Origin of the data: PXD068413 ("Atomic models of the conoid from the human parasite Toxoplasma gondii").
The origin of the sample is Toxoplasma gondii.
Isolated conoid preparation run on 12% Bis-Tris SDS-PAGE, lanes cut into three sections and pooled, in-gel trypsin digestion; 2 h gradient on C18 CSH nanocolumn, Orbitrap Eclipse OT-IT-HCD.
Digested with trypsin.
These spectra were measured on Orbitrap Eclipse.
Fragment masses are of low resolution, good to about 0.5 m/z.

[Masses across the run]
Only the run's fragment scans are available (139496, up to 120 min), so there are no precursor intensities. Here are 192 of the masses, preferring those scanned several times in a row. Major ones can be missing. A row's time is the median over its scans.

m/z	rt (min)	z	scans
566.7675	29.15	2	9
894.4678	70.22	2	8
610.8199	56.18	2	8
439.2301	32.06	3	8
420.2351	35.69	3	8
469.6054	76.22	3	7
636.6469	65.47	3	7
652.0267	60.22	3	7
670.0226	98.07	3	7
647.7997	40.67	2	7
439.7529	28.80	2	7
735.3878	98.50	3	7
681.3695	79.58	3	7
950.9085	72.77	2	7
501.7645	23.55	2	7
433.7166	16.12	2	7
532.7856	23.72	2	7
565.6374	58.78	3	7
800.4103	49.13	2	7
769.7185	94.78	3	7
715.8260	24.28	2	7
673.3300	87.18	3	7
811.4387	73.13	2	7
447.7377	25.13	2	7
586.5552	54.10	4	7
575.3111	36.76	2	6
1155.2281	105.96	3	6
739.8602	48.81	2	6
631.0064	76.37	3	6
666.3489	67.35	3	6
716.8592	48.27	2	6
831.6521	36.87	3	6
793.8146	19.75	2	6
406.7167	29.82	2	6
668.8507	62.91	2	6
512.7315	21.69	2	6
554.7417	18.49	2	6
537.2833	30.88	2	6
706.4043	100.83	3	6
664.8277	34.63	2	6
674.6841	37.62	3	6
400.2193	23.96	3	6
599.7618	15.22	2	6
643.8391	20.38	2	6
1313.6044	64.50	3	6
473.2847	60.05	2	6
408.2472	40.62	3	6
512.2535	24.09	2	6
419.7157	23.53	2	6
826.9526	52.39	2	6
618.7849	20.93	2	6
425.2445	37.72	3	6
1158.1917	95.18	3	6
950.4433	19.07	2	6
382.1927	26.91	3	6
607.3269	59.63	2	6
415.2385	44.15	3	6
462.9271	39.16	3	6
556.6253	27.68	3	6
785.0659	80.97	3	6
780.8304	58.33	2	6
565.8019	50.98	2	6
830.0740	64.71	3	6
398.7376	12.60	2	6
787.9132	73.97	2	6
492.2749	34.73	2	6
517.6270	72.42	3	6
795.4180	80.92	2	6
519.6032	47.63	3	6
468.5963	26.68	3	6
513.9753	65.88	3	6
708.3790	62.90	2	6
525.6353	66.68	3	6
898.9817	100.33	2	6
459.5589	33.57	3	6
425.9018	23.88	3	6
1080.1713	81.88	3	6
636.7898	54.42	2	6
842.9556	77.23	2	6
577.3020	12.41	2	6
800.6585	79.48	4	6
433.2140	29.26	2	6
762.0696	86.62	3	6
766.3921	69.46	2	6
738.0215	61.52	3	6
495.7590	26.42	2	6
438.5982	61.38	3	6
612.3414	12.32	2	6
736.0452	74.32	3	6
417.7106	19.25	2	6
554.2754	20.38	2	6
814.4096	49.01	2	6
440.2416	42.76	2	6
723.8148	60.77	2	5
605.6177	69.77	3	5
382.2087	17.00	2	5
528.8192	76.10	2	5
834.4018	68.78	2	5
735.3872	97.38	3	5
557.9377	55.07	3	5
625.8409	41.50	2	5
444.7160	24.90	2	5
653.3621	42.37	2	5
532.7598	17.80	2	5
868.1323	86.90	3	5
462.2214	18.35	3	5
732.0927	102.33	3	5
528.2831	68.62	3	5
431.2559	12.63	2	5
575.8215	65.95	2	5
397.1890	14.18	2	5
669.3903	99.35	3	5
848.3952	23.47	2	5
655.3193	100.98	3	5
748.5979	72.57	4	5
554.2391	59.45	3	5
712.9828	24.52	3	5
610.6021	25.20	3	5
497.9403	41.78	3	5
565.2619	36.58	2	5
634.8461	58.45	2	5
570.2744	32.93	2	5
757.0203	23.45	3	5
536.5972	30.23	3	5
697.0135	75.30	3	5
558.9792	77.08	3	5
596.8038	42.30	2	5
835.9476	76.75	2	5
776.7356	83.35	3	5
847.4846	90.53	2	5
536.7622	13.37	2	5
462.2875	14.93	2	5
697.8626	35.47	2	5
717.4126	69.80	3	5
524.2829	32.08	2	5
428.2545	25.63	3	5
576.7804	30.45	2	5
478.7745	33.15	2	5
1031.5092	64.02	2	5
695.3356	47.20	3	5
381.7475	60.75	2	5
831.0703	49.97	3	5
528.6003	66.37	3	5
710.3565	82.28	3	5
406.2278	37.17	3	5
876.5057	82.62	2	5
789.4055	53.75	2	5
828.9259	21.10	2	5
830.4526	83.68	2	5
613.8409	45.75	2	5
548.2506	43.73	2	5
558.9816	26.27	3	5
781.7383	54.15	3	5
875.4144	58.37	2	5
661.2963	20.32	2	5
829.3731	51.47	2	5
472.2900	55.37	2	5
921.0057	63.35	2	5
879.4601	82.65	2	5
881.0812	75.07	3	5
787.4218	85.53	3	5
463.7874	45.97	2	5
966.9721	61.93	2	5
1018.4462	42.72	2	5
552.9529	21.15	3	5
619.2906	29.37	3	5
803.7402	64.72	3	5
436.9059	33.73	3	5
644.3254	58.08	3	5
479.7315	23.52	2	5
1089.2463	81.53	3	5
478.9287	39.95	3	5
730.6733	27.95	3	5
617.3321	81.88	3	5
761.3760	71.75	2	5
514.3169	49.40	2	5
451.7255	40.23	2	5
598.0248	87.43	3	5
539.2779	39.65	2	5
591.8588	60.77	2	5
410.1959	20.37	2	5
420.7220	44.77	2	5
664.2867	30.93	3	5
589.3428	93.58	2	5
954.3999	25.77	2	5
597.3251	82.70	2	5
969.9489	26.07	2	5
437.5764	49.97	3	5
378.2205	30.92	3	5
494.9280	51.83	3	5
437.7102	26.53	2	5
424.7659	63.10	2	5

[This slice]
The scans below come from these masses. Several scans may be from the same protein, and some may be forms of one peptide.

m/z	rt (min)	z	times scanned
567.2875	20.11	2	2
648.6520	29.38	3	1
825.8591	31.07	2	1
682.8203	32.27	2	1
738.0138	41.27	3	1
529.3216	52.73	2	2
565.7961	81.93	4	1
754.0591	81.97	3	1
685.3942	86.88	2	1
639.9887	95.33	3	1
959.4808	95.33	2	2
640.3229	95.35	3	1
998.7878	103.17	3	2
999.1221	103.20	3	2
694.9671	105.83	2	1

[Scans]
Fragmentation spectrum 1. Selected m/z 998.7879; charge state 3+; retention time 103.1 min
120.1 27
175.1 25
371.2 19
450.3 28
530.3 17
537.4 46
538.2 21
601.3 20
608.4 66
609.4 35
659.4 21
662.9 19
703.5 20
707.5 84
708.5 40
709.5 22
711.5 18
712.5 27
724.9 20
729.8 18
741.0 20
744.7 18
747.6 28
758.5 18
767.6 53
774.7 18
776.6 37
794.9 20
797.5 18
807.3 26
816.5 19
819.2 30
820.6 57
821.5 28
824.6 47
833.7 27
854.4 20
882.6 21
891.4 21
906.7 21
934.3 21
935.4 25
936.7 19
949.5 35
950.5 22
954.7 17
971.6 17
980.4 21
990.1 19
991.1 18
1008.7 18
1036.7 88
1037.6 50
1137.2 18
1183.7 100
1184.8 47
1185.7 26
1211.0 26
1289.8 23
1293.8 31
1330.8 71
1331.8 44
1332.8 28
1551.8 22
Putative peptide: EREDEM(ox)QTGSEDAGLFFSEIVASGFAR 0.99
Source protein: Uncharacterized protein (TGRH88_079550, A0A7J6K645)
Assignments: 120.1 -> imm. F | 175.1 -> y1 | 450.3 -> y4 | 530.3 -> b4 | 537.4 -> y5 | 538.2 -> y5+i | 608.4 -> y6 | 609.4 -> y6+i | 659.4 -> b5 | 707.5 -> y7 | 708.5 -> y7+i | 712.5 -> b12(2+) | 767.6 -> b14-H2O(2+) | 776.6 -> b14(2+) | 820.6 -> y8 | 821.5 -> y8+i | 906.7 -> b16(2+) | 949.5 -> y9 | 950.5 -> y9+i | 980.4 -> b17(2+) or y19(2+) | 1036.7 -> y10 | 1037.6 -> y10+i | 1183.7 -> y11 | 1184.8 -> y11+i | 1330.8 -> y12 | 1331.8 -> y12+i | 1551.8 -> b14

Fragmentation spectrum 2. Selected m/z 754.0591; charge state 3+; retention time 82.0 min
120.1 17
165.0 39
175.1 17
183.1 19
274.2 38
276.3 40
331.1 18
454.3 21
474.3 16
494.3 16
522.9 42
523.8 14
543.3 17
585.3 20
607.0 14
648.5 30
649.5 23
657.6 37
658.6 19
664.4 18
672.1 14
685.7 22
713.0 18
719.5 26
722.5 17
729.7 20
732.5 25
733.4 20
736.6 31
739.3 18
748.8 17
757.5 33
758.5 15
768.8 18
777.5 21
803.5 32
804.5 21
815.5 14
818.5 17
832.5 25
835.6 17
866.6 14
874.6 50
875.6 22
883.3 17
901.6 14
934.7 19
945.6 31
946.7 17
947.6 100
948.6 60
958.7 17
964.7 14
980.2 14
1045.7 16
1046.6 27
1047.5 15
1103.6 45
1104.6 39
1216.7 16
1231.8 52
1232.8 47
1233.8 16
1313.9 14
Putative peptide: ERPAPPALDPLGTAAAFWHSR 0.99
Source protein: Uncharacterized protein (TGRH88_079550, A0A7J6K645)
Assignments: 120.1 -> imm. F | 276.3 -> b5(2+) | 454.3 -> b4 | 474.3 -> b9(2+) | 522.9 -> b10(2+) | 585.3 -> y4 | 648.5 -> b6 or y12-H2O(2+) | 657.6 -> y12(2+) | 719.5 -> b7 | 729.7 -> b15(2+) | 732.5 -> y5 | 803.5 -> y6 | 804.5 -> y6+i | 815.5 -> b8-NH3 | 832.5 -> b8 | 874.6 -> y7 | 875.6 -> y7+i | 945.6 -> y8 | 946.7 -> y8+i | 947.6 -> b9 | 948.6 -> b9+i | 1046.6 -> y9 | 1047.5 -> y9+i | 1103.6 -> y10 | 1104.6 -> y10+i | 1216.7 -> y11 | 1313.9 -> y12

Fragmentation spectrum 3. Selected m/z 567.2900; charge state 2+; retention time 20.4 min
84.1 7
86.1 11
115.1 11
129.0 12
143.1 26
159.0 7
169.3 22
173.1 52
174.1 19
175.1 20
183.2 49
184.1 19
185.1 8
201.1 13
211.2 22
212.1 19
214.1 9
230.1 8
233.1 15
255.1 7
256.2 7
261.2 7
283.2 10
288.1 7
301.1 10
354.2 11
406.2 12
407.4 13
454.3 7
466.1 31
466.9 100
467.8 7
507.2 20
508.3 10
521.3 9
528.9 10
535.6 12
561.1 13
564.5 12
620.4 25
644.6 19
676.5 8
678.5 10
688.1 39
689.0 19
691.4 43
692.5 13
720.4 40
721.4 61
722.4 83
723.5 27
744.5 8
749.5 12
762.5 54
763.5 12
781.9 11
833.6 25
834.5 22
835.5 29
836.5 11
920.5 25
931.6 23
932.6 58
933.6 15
Putative peptide: AAASAAALTC(cam)AR 0.99
Source protein: Uncharacterized protein (TGRH88_079550, A0A7J6K645)
Assignments: 86.1 -> imm. L/I | 115.1 -> a2 | 143.1 -> b2 | 175.1 -> y1 | 214.1 -> b3 | 283.2 -> b4-H2O | 301.1 -> b4 | 354.2 -> b5-H2O | 406.2 -> y3 | 507.2 -> y4 | 620.4 -> y5 | 691.4 -> y6 | 692.5 -> y6+i | 744.5 -> y7-H2O | 762.5 -> y7 | 763.5 -> y7+i | 833.6 -> y8 | 920.5 -> y9

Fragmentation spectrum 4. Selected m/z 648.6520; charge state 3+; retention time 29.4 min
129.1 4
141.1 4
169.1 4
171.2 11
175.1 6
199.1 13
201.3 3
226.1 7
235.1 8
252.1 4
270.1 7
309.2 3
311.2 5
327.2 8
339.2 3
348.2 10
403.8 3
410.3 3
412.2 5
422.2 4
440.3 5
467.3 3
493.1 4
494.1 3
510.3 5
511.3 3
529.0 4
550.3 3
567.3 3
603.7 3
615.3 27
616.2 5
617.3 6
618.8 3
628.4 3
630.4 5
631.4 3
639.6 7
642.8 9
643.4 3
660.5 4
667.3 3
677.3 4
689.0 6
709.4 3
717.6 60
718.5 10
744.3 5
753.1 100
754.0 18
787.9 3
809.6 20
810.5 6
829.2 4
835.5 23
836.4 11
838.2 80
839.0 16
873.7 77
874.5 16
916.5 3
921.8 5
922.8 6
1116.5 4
Putative peptide: TPAGLAGGSVAESGEEEARR 0.99
Source protein: Uncharacterized protein (TGRH88_079550, A0A7J6K645)
Assignments: 171.2 -> a2 | 175.1 -> y1 | 199.1 -> b2 | 252.1 -> b3-H2O | 270.1 -> b3 | 309.2 -> b4-H2O | 327.2 -> b4 | 422.2 -> b5-H2O | 440.3 -> b5 | 567.3 -> y10(2+) | 615.3 -> y19(3+) | 689.0 -> y13(2+) | 717.6 -> y14(2+) | 753.1 -> y15(2+) | 809.6 -> y16(2+) | 838.2 -> y17(2+) | 873.7 -> y18(2+) | 921.8 -> y19(2+)

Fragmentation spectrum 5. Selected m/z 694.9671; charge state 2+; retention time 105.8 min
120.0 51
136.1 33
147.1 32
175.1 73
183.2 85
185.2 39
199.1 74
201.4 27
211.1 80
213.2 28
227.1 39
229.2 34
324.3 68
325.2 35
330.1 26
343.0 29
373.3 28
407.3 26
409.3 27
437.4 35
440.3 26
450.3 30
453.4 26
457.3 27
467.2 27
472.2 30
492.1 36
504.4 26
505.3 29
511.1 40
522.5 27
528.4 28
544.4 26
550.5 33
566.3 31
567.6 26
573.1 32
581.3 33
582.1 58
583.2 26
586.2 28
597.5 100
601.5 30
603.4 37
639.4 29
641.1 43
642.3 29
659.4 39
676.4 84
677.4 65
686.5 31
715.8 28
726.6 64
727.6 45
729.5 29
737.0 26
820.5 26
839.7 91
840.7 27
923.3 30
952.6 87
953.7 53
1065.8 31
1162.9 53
Putative peptide: LLPLLLEPLVLR 0.98
Source protein: Uncharacterized protein (TGRH88_079550, A0A7J6K645)
Assignments: 175.1 -> y1 | 199.1 -> a2 | 324.3 -> b3 | 409.3 -> a4 | 437.4 -> b4 | 522.5 -> a5 | 550.5 -> b5 | 582.1 -> y10(2+) | 597.5 -> y5 | 726.6 -> y6 | 839.7 -> y7 | 840.7 -> y7+i | 952.6 -> y8 | 953.7 -> y8+i | 1065.8 -> y9 | 1162.9 -> y10

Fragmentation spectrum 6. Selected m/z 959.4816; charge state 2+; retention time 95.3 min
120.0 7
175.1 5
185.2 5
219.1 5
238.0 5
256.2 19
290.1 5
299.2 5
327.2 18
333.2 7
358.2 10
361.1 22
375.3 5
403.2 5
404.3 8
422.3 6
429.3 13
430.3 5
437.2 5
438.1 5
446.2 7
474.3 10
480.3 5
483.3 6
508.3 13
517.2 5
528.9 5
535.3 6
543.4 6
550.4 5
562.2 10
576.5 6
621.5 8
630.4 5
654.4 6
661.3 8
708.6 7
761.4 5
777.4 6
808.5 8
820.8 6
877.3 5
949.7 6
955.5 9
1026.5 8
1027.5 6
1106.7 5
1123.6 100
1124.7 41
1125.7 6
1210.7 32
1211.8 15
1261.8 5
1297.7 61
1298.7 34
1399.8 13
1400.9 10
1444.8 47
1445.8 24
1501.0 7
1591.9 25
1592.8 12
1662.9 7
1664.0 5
Putative peptide: AAIAFFSSPAFFQEAASR 0.99
Source protein: Uncharacterized protein (TGRH88_079550, A0A7J6K645)
Assignments: 120.0 -> imm. F | 175.1 -> y1 | 238.0 -> b3-H2O | 256.2 -> b3 | 299.2 -> a4 | 327.2 -> b4 | 333.2 -> y3 | 404.3 -> y4 | 446.2 -> a5 | 474.3 -> b5 | 562.2 -> y10(2+) | 621.5 -> b6 | 661.3 -> y6 | 708.6 -> b7 | 777.4 -> b8-H2O | 808.5 -> y7 | 955.5 -> y8 | 1026.5 -> y9 | 1027.5 -> y9+i | 1106.7 -> y10-NH3 | 1123.6 -> y10 | 1124.7 -> y10+i | 1210.7 -> y11 | 1211.8 -> y11+i | 1297.7 -> y12 | 1298.7 -> y12+i | 1444.8 -> y13 | 1445.8 -> y13+i | 1591.9 -> y14 | 1592.8 -> y14+i | 1662.9 -> y15 | 1664.0 -> y15+i

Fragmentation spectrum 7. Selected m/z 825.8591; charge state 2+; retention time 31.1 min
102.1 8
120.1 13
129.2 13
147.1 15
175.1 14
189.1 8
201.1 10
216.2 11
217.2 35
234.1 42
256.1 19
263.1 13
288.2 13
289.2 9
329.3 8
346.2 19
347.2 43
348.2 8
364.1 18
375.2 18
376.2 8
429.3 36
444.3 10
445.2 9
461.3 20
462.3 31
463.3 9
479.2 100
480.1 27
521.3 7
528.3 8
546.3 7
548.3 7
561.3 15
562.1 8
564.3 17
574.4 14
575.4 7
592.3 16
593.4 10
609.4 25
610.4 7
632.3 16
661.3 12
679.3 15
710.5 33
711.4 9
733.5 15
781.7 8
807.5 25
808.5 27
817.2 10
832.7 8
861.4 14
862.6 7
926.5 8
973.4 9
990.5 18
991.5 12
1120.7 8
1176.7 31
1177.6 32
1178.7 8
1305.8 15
Putative peptide: GSEAEGEEQTAWAER selected as M+1 0.90
Source protein: Uncharacterized protein (TGRH88_079550, A0A7J6K645)
Assignments: 175.1 -> y1 | 256.1 -> b3-H2O | 375.2 -> y3 | 561.3 -> y4 | 562.1 -> y4+i | 632.3 -> y5 | 733.5 -> y6 | 861.4 -> y7 | 862.6 -> y7+i | 990.5 -> y8 | 991.5 -> y8+i | 1176.7 -> y10 | 1305.8 -> y11

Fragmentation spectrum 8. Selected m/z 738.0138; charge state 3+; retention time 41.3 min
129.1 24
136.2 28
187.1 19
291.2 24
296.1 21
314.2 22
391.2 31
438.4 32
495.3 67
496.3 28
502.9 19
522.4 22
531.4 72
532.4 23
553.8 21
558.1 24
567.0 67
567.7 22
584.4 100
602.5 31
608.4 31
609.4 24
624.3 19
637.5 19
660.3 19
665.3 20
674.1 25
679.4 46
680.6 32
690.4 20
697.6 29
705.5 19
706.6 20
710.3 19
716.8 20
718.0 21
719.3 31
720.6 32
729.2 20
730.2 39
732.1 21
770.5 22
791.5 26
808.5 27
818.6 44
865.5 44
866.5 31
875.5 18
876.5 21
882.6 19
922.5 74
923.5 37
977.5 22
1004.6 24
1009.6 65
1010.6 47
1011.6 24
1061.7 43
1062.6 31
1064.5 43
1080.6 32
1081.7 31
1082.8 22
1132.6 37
Putative peptide: YARPGDSAGEGAASGGEALGFGSK 0.99
Source protein: Uncharacterized protein (TGRH88_079550, A0A7J6K645)
Assignments: 129.1 -> y1-H2O | 136.2 -> imm. Y | 291.2 -> y3 | 391.2 -> b3 | 438.4 -> y4 | 495.3 -> y5 | 496.3 -> y5+i | 502.9 -> b10(2+) | 531.4 -> b11(2+) | 558.1 -> b12-H2O(2+) | 567.0 -> b12(2+) | 602.5 -> b13(2+) | 608.4 -> y6 | 660.3 -> b6 | 679.4 -> y7 | 732.1 -> p-H2O(3+) | 791.5 -> y8-NH3 | 808.5 -> y8 | 818.6 -> b8 | 865.5 -> y9 | 866.5 -> y9+i | 875.5 -> b9 | 922.5 -> y10 | 923.5 -> y10+i | 1004.6 -> b10 | 1009.6 -> y11 | 1010.6 -> y11+i | 1061.7 -> b11 | 1062.6 -> b11+i | 1080.6 -> y12 | 1132.6 -> b12

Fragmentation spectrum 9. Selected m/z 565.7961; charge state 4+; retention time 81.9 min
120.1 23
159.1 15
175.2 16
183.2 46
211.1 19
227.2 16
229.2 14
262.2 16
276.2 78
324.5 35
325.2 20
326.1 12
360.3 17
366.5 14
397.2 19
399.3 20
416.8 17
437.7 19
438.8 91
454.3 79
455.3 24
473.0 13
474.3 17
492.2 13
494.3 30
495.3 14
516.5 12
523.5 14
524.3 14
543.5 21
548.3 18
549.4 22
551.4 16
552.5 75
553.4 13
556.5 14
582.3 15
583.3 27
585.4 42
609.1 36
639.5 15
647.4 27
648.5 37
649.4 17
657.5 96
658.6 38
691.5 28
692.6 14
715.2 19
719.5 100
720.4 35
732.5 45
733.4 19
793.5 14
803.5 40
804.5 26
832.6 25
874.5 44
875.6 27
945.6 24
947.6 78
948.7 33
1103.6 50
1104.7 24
The same neutral mass as scan 2, at another charge and at about the same time. Recurring here: scan 2's b9(2+), y4, y5, y6, y7, y8, y10 and y12(2+).
Putative peptide: ERPAPPALDPLGTAAAFWHSR 0.99
Source protein: Uncharacterized protein (TGRH88_079550, A0A7J6K645)
Assignments: 120.1 -> imm. F | 159.1 -> imm. W | 175.2 -> y1 | 262.2 -> y2 | 276.2 -> b5(2+) | 360.3 -> b7(2+) | 399.3 -> y3 | 416.8 -> b8(2+) | 438.8 -> y12(3+) | 454.3 -> b4 | 455.3 -> b4+i | 474.3 -> b9(2+) | 543.5 -> y10-H2O(2+) | 551.4 -> b5 | 552.5 -> y10(2+) | 585.4 -> y4 | 609.1 -> y11(2+) | 648.5 -> b6 | 649.4 -> b6+i | 657.5 -> y12(2+) | 691.5 -> a7 | 715.2 -> y13(2+) | 719.5 -> b7 | 720.4 -> b7+i | 732.5 -> y5 | 733.4 -> y5+i | 803.5 -> y6 | 804.5 -> y6+i | 832.6 -> b8 | 874.5 -> y7 | 875.6 -> y7+i | 945.6 -> y8 | 947.6 -> b9 | 948.7 -> b9+i | 1103.6 -> y10 | 1104.7 -> y10+i

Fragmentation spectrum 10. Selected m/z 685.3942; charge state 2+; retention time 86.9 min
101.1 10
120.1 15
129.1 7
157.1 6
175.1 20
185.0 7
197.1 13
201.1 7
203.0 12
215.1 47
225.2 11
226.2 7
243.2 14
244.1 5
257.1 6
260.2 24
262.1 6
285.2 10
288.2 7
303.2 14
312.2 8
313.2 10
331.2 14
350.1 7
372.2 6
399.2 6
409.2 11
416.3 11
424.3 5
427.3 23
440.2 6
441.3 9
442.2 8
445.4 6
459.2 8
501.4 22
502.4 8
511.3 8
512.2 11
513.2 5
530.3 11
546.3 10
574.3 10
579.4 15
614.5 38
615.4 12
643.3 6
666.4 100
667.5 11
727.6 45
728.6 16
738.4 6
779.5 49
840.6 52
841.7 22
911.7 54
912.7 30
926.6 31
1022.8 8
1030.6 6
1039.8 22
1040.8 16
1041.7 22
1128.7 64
Putative peptide: SDGAQALLLNVLR 0.99
Source protein: Uncharacterized protein (TGRH88_079550, A0A7J6K645)
Assignments: 175.1 -> y1 or a2 | 185.0 -> b2-H2O | 203.0 -> b2 | 243.2 -> b3-NH3 | 260.2 -> b3 | 288.2 -> y2 | 303.2 -> a4 | 313.2 -> b4-H2O | 331.2 -> b4 | 441.3 -> b5-H2O | 459.2 -> b5 | 501.4 -> y4 | 530.3 -> b6 | 614.5 -> y5 | 615.4 -> y5+i | 643.3 -> b7 | 727.6 -> y6 | 728.6 -> y6+i | 738.4 -> b8-H2O | 840.6 -> y7 | 841.7 -> y7+i | 911.7 -> y8 | 912.7 -> y8+i | 1039.8 -> y9 | 1040.8 -> y9+i

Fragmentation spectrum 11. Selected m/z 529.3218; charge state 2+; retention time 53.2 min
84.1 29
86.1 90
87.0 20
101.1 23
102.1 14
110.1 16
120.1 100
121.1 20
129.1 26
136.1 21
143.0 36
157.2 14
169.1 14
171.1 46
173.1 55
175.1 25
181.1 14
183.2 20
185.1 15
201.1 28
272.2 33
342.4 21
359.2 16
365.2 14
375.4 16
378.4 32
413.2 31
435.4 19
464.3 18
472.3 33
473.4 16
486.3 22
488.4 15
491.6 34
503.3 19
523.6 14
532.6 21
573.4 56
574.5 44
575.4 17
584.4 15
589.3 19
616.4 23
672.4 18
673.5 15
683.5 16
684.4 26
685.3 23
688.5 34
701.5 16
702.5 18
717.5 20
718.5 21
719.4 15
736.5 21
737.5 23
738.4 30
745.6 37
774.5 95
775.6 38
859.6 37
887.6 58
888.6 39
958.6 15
Putative peptide: VALGTLQSLR 0.99
Source protein: Uncharacterized protein (TGRH88_079550, A0A7J6K645)
Assignments: 86.1 -> imm. L/I | 143.0 -> a2 | 157.2 -> y1-H2O | 171.1 -> b2 | 175.1 -> y1 | 375.4 -> y3 | 486.3 -> y4-NH3 | 503.3 -> y4 | 616.4 -> y5 | 683.5 -> b7 | 717.5 -> y6 | 774.5 -> y7 | 775.6 -> y7+i | 887.6 -> y8 | 888.6 -> y8+i | 958.6 -> y9

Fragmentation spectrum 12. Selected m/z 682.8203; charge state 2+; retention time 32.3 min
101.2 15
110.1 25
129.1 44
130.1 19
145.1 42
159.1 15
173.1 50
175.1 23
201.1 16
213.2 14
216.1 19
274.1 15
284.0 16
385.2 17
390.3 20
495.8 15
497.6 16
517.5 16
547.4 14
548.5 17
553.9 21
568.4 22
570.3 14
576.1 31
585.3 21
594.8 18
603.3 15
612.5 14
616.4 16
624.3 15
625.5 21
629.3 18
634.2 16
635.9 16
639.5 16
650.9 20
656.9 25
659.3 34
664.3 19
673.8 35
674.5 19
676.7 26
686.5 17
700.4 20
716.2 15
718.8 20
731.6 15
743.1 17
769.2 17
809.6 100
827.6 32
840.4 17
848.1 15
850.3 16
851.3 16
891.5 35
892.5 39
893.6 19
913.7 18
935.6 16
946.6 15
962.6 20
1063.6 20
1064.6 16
Putative peptide: TAETAWEGESVGK 0.99
Source protein: Uncharacterized protein (TGRH88_079550, A0A7J6K645)
Assignments: 129.1 -> y1-H2O | 145.1 -> a2 | 159.1 -> imm. W | 173.1 -> b2 | 274.1 -> a3 | 284.0 -> b3-H2O | 385.2 -> b4-H2O | 390.3 -> y4 | 576.1 -> y6 | 673.8 -> p-H2O(2+) | 891.5 -> y8 | 962.6 -> y9 | 1063.6 -> y10 | 1064.6 -> y10+i

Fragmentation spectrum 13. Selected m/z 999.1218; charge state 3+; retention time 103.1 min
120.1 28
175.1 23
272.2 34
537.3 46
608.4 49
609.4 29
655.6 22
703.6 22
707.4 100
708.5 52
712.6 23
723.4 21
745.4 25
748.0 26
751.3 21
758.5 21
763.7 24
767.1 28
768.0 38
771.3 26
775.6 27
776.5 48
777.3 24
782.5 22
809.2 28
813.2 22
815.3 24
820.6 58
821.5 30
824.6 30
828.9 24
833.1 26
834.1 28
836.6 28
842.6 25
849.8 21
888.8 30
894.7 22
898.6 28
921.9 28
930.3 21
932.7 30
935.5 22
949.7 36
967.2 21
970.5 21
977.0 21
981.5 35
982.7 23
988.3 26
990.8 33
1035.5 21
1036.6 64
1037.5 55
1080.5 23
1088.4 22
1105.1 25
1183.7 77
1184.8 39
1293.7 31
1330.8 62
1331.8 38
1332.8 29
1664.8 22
Putative peptide: EREDEM(ox)QTGSEDAGLFFSEIVASGFAR selected as M+1 0.99
Source protein: Uncharacterized protein (TGRH88_079550, A0A7J6K645)
Assignments: 120.1 -> imm. F | 175.1 -> y1 | 537.3 -> y5 | 608.4 -> y6 | 707.4 -> y7 | 708.5 -> y7+i | 712.6 -> b12(2+) | 748.0 -> b13(2+) | 751.3 -> y14(2+) | 776.5 -> b14(2+) | 820.6 -> y8 | 821.5 -> y8+i | 833.1 -> b15(2+) | 949.7 -> y9 | 1035.5 -> b8 | 1036.6 -> y10 | 1183.7 -> y11 | 1184.8 -> y11+i | 1330.8 -> y12 | 1331.8 -> y12+i | 1664.8 -> b15

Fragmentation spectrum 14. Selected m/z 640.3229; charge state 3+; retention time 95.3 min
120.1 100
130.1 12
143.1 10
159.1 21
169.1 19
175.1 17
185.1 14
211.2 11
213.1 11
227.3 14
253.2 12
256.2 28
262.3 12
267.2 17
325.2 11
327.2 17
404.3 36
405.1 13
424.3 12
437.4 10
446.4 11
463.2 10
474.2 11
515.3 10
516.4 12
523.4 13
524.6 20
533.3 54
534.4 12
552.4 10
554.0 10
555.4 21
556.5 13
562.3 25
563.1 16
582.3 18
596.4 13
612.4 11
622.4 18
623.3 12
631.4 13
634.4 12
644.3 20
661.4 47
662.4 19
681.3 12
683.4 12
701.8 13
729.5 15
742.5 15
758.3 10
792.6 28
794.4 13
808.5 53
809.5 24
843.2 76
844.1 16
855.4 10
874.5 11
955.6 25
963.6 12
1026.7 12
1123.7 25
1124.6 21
Putative peptide: AAIAFFSSPAFFQEAASR selected as M+1 0.99
Source protein: Uncharacterized protein (TGRH88_079550, A0A7J6K645)
Assignments: 120.1 -> imm. F | 143.1 -> b2 | 175.1 -> y1 | 256.2 -> b3 | 262.3 -> y2 | 327.2 -> b4 | 404.3 -> y4 | 405.1 -> y4+i | 515.3 -> y5-H2O | 533.3 -> y5 | 534.4 -> y5+i | 562.3 -> y10(2+) | 634.4 -> p-H2O(3+) | 644.3 -> y6-NH3 | 661.4 -> y6 | 662.4 -> y6+i | 758.3 -> b14(2+) | 808.5 -> y7 | 809.5 -> y7+i | 955.6 -> y8 | 963.6 -> b10 | 1026.7 -> y9 | 1123.7 -> y10 | 1124.6 -> y10+i

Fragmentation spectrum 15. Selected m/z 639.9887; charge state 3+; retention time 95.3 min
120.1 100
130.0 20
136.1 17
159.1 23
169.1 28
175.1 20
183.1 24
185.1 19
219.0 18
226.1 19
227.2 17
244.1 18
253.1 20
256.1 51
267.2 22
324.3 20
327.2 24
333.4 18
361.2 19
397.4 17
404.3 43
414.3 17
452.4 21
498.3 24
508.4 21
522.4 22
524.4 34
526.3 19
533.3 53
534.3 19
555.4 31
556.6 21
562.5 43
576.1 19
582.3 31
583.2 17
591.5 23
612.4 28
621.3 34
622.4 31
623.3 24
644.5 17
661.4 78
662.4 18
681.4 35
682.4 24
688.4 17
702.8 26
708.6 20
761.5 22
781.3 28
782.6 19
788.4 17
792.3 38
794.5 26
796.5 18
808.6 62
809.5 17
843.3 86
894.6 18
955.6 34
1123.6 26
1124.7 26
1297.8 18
Same neutral mass as scan 6, in a different charge state and at about the same time. Shared peaks include that scan's y3, y4, y6, y7, y8, y10, y10(2+) and y12.
Putative peptide: AAIAFFSSPAFFQEAASR 0.99
Source protein: Uncharacterized protein (TGRH88_079550, A0A7J6K645)
Assignments: 120.1 -> imm. F | 175.1 -> y1 | 256.1 -> b3 | 267.2 -> y5(2+) | 327.2 -> b4 | 333.4 -> y3 | 404.3 -> y4 | 533.3 -> y5 | 534.3 -> y5+i | 562.5 -> y10(2+) | 621.3 -> b6 | 661.4 -> y6 | 662.4 -> y6+i | 796.5 -> y14(2+) | 808.6 -> y7 | 809.5 -> y7+i | 955.6 -> y8 | 1123.6 -> y10 | 1297.8 -> y12

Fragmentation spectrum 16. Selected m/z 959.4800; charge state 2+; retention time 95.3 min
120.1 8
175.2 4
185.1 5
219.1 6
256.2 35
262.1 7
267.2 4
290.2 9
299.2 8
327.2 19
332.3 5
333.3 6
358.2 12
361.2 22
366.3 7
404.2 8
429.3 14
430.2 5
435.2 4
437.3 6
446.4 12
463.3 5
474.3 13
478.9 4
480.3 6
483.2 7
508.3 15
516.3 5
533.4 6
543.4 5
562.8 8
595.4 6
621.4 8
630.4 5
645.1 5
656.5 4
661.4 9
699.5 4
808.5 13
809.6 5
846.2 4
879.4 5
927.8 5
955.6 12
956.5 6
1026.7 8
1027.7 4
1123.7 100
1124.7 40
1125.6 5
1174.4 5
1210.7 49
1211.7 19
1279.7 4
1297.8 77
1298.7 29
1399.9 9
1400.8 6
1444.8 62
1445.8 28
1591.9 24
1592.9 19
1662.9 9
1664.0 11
The same neutral mass as scan 15, at another charge and at about the same time. Shared peaks include scan 15's y3, y4, y5, y6, y7, y8, y10 and y12.
Putative peptide: AAIAFFSSPAFFQEAASR 0.99
Source protein: Uncharacterized protein (TGRH88_079550, A0A7J6K645)
Assignments: 120.1 -> imm. F | 175.2 -> y1 | 256.2 -> b3 | 262.1 -> y2 | 327.2 -> b4 | 333.3 -> y3 | 404.2 -> y4 | 446.4 -> a5 | 474.3 -> b5 | 516.3 -> y5-NH3 | 533.4 -> y5 | 621.4 -> b6 | 661.4 -> y6 | 808.5 -> y7 | 809.6 -> y7+i | 955.6 -> y8 | 956.5 -> y8+i | 1026.7 -> y9 | 1027.7 -> y9+i | 1123.7 -> y10 | 1124.7 -> y10+i | 1210.7 -> y11 | 1211.7 -> y11+i | 1279.7 -> y12-H2O | 1297.8 -> y12 | 1298.7 -> y12+i | 1444.8 -> y13 | 1445.8 -> y13+i | 1591.9 -> y14 | 1592.9 -> y14+i | 1662.9 -> y15 | 1664.0 -> y15+i

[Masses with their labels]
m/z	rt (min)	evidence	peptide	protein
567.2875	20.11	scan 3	AAASAAALTC(cam)AR	Uncharacterized protein (A0A7J6K645)
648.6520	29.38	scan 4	TPAGLAGGSVAESGEEEARR	Uncharacterized protein (A0A7J6K645)
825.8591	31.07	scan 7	GSEAEGEEQTAWAER selected as M+1	Uncharacterized protein (A0A7J6K645)
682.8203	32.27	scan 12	TAETAWEGESVGK	Uncharacterized protein (A0A7J6K645)
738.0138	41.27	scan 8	YARPGDSAGEGAASGGEALGFGSK	Uncharacterized protein (A0A7J6K645)
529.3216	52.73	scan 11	VALGTLQSLR	Uncharacterized protein (A0A7J6K645)
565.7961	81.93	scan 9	ERPAPPALDPLGTAAAFWHSR	Uncharacterized protein (A0A7J6K645)
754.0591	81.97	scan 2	ERPAPPALDPLGTAAAFWHSR	Uncharacterized protein (A0A7J6K645)
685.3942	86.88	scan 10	SDGAQALLLNVLR	Uncharacterized protein (A0A7J6K645)
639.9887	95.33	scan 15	AAIAFFSSPAFFQEAASR	Uncharacterized protein (A0A7J6K645)
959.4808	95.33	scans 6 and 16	AAIAFFSSPAFFQEAASR	Uncharacterized protein (A0A7J6K645)
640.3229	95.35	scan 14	AAIAFFSSPAFFQEAASR selected as M+1	Uncharacterized protein (A0A7J6K645)
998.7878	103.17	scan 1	EREDEM(ox)QTGSEDAGLFFSEIVASGFAR	Uncharacterized protein (A0A7J6K645)
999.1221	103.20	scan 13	EREDEM(ox)QTGSEDAGLFFSEIVASGFAR selected as M+1	Uncharacterized protein (A0A7J6K645)
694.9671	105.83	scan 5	LLPLLLEPLVLR	Uncharacterized protein (A0A7J6K645)

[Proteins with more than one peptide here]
- Scans 1, 2, 3, 4, 5, 6, 7, 8, 9, 10, 11, 12, 13, 14, 15 and 16: 11 peptides of Uncharacterized protein (TGRH88_079550, A0A7J6K645). These scans cover residues 812-823, 896-905, 1078-1090, 1193-1204, 1371-1394, 1692-1704, 1746-1786, 1840-1857, 2156-2182 and 2438-2452 of its 4617 residues.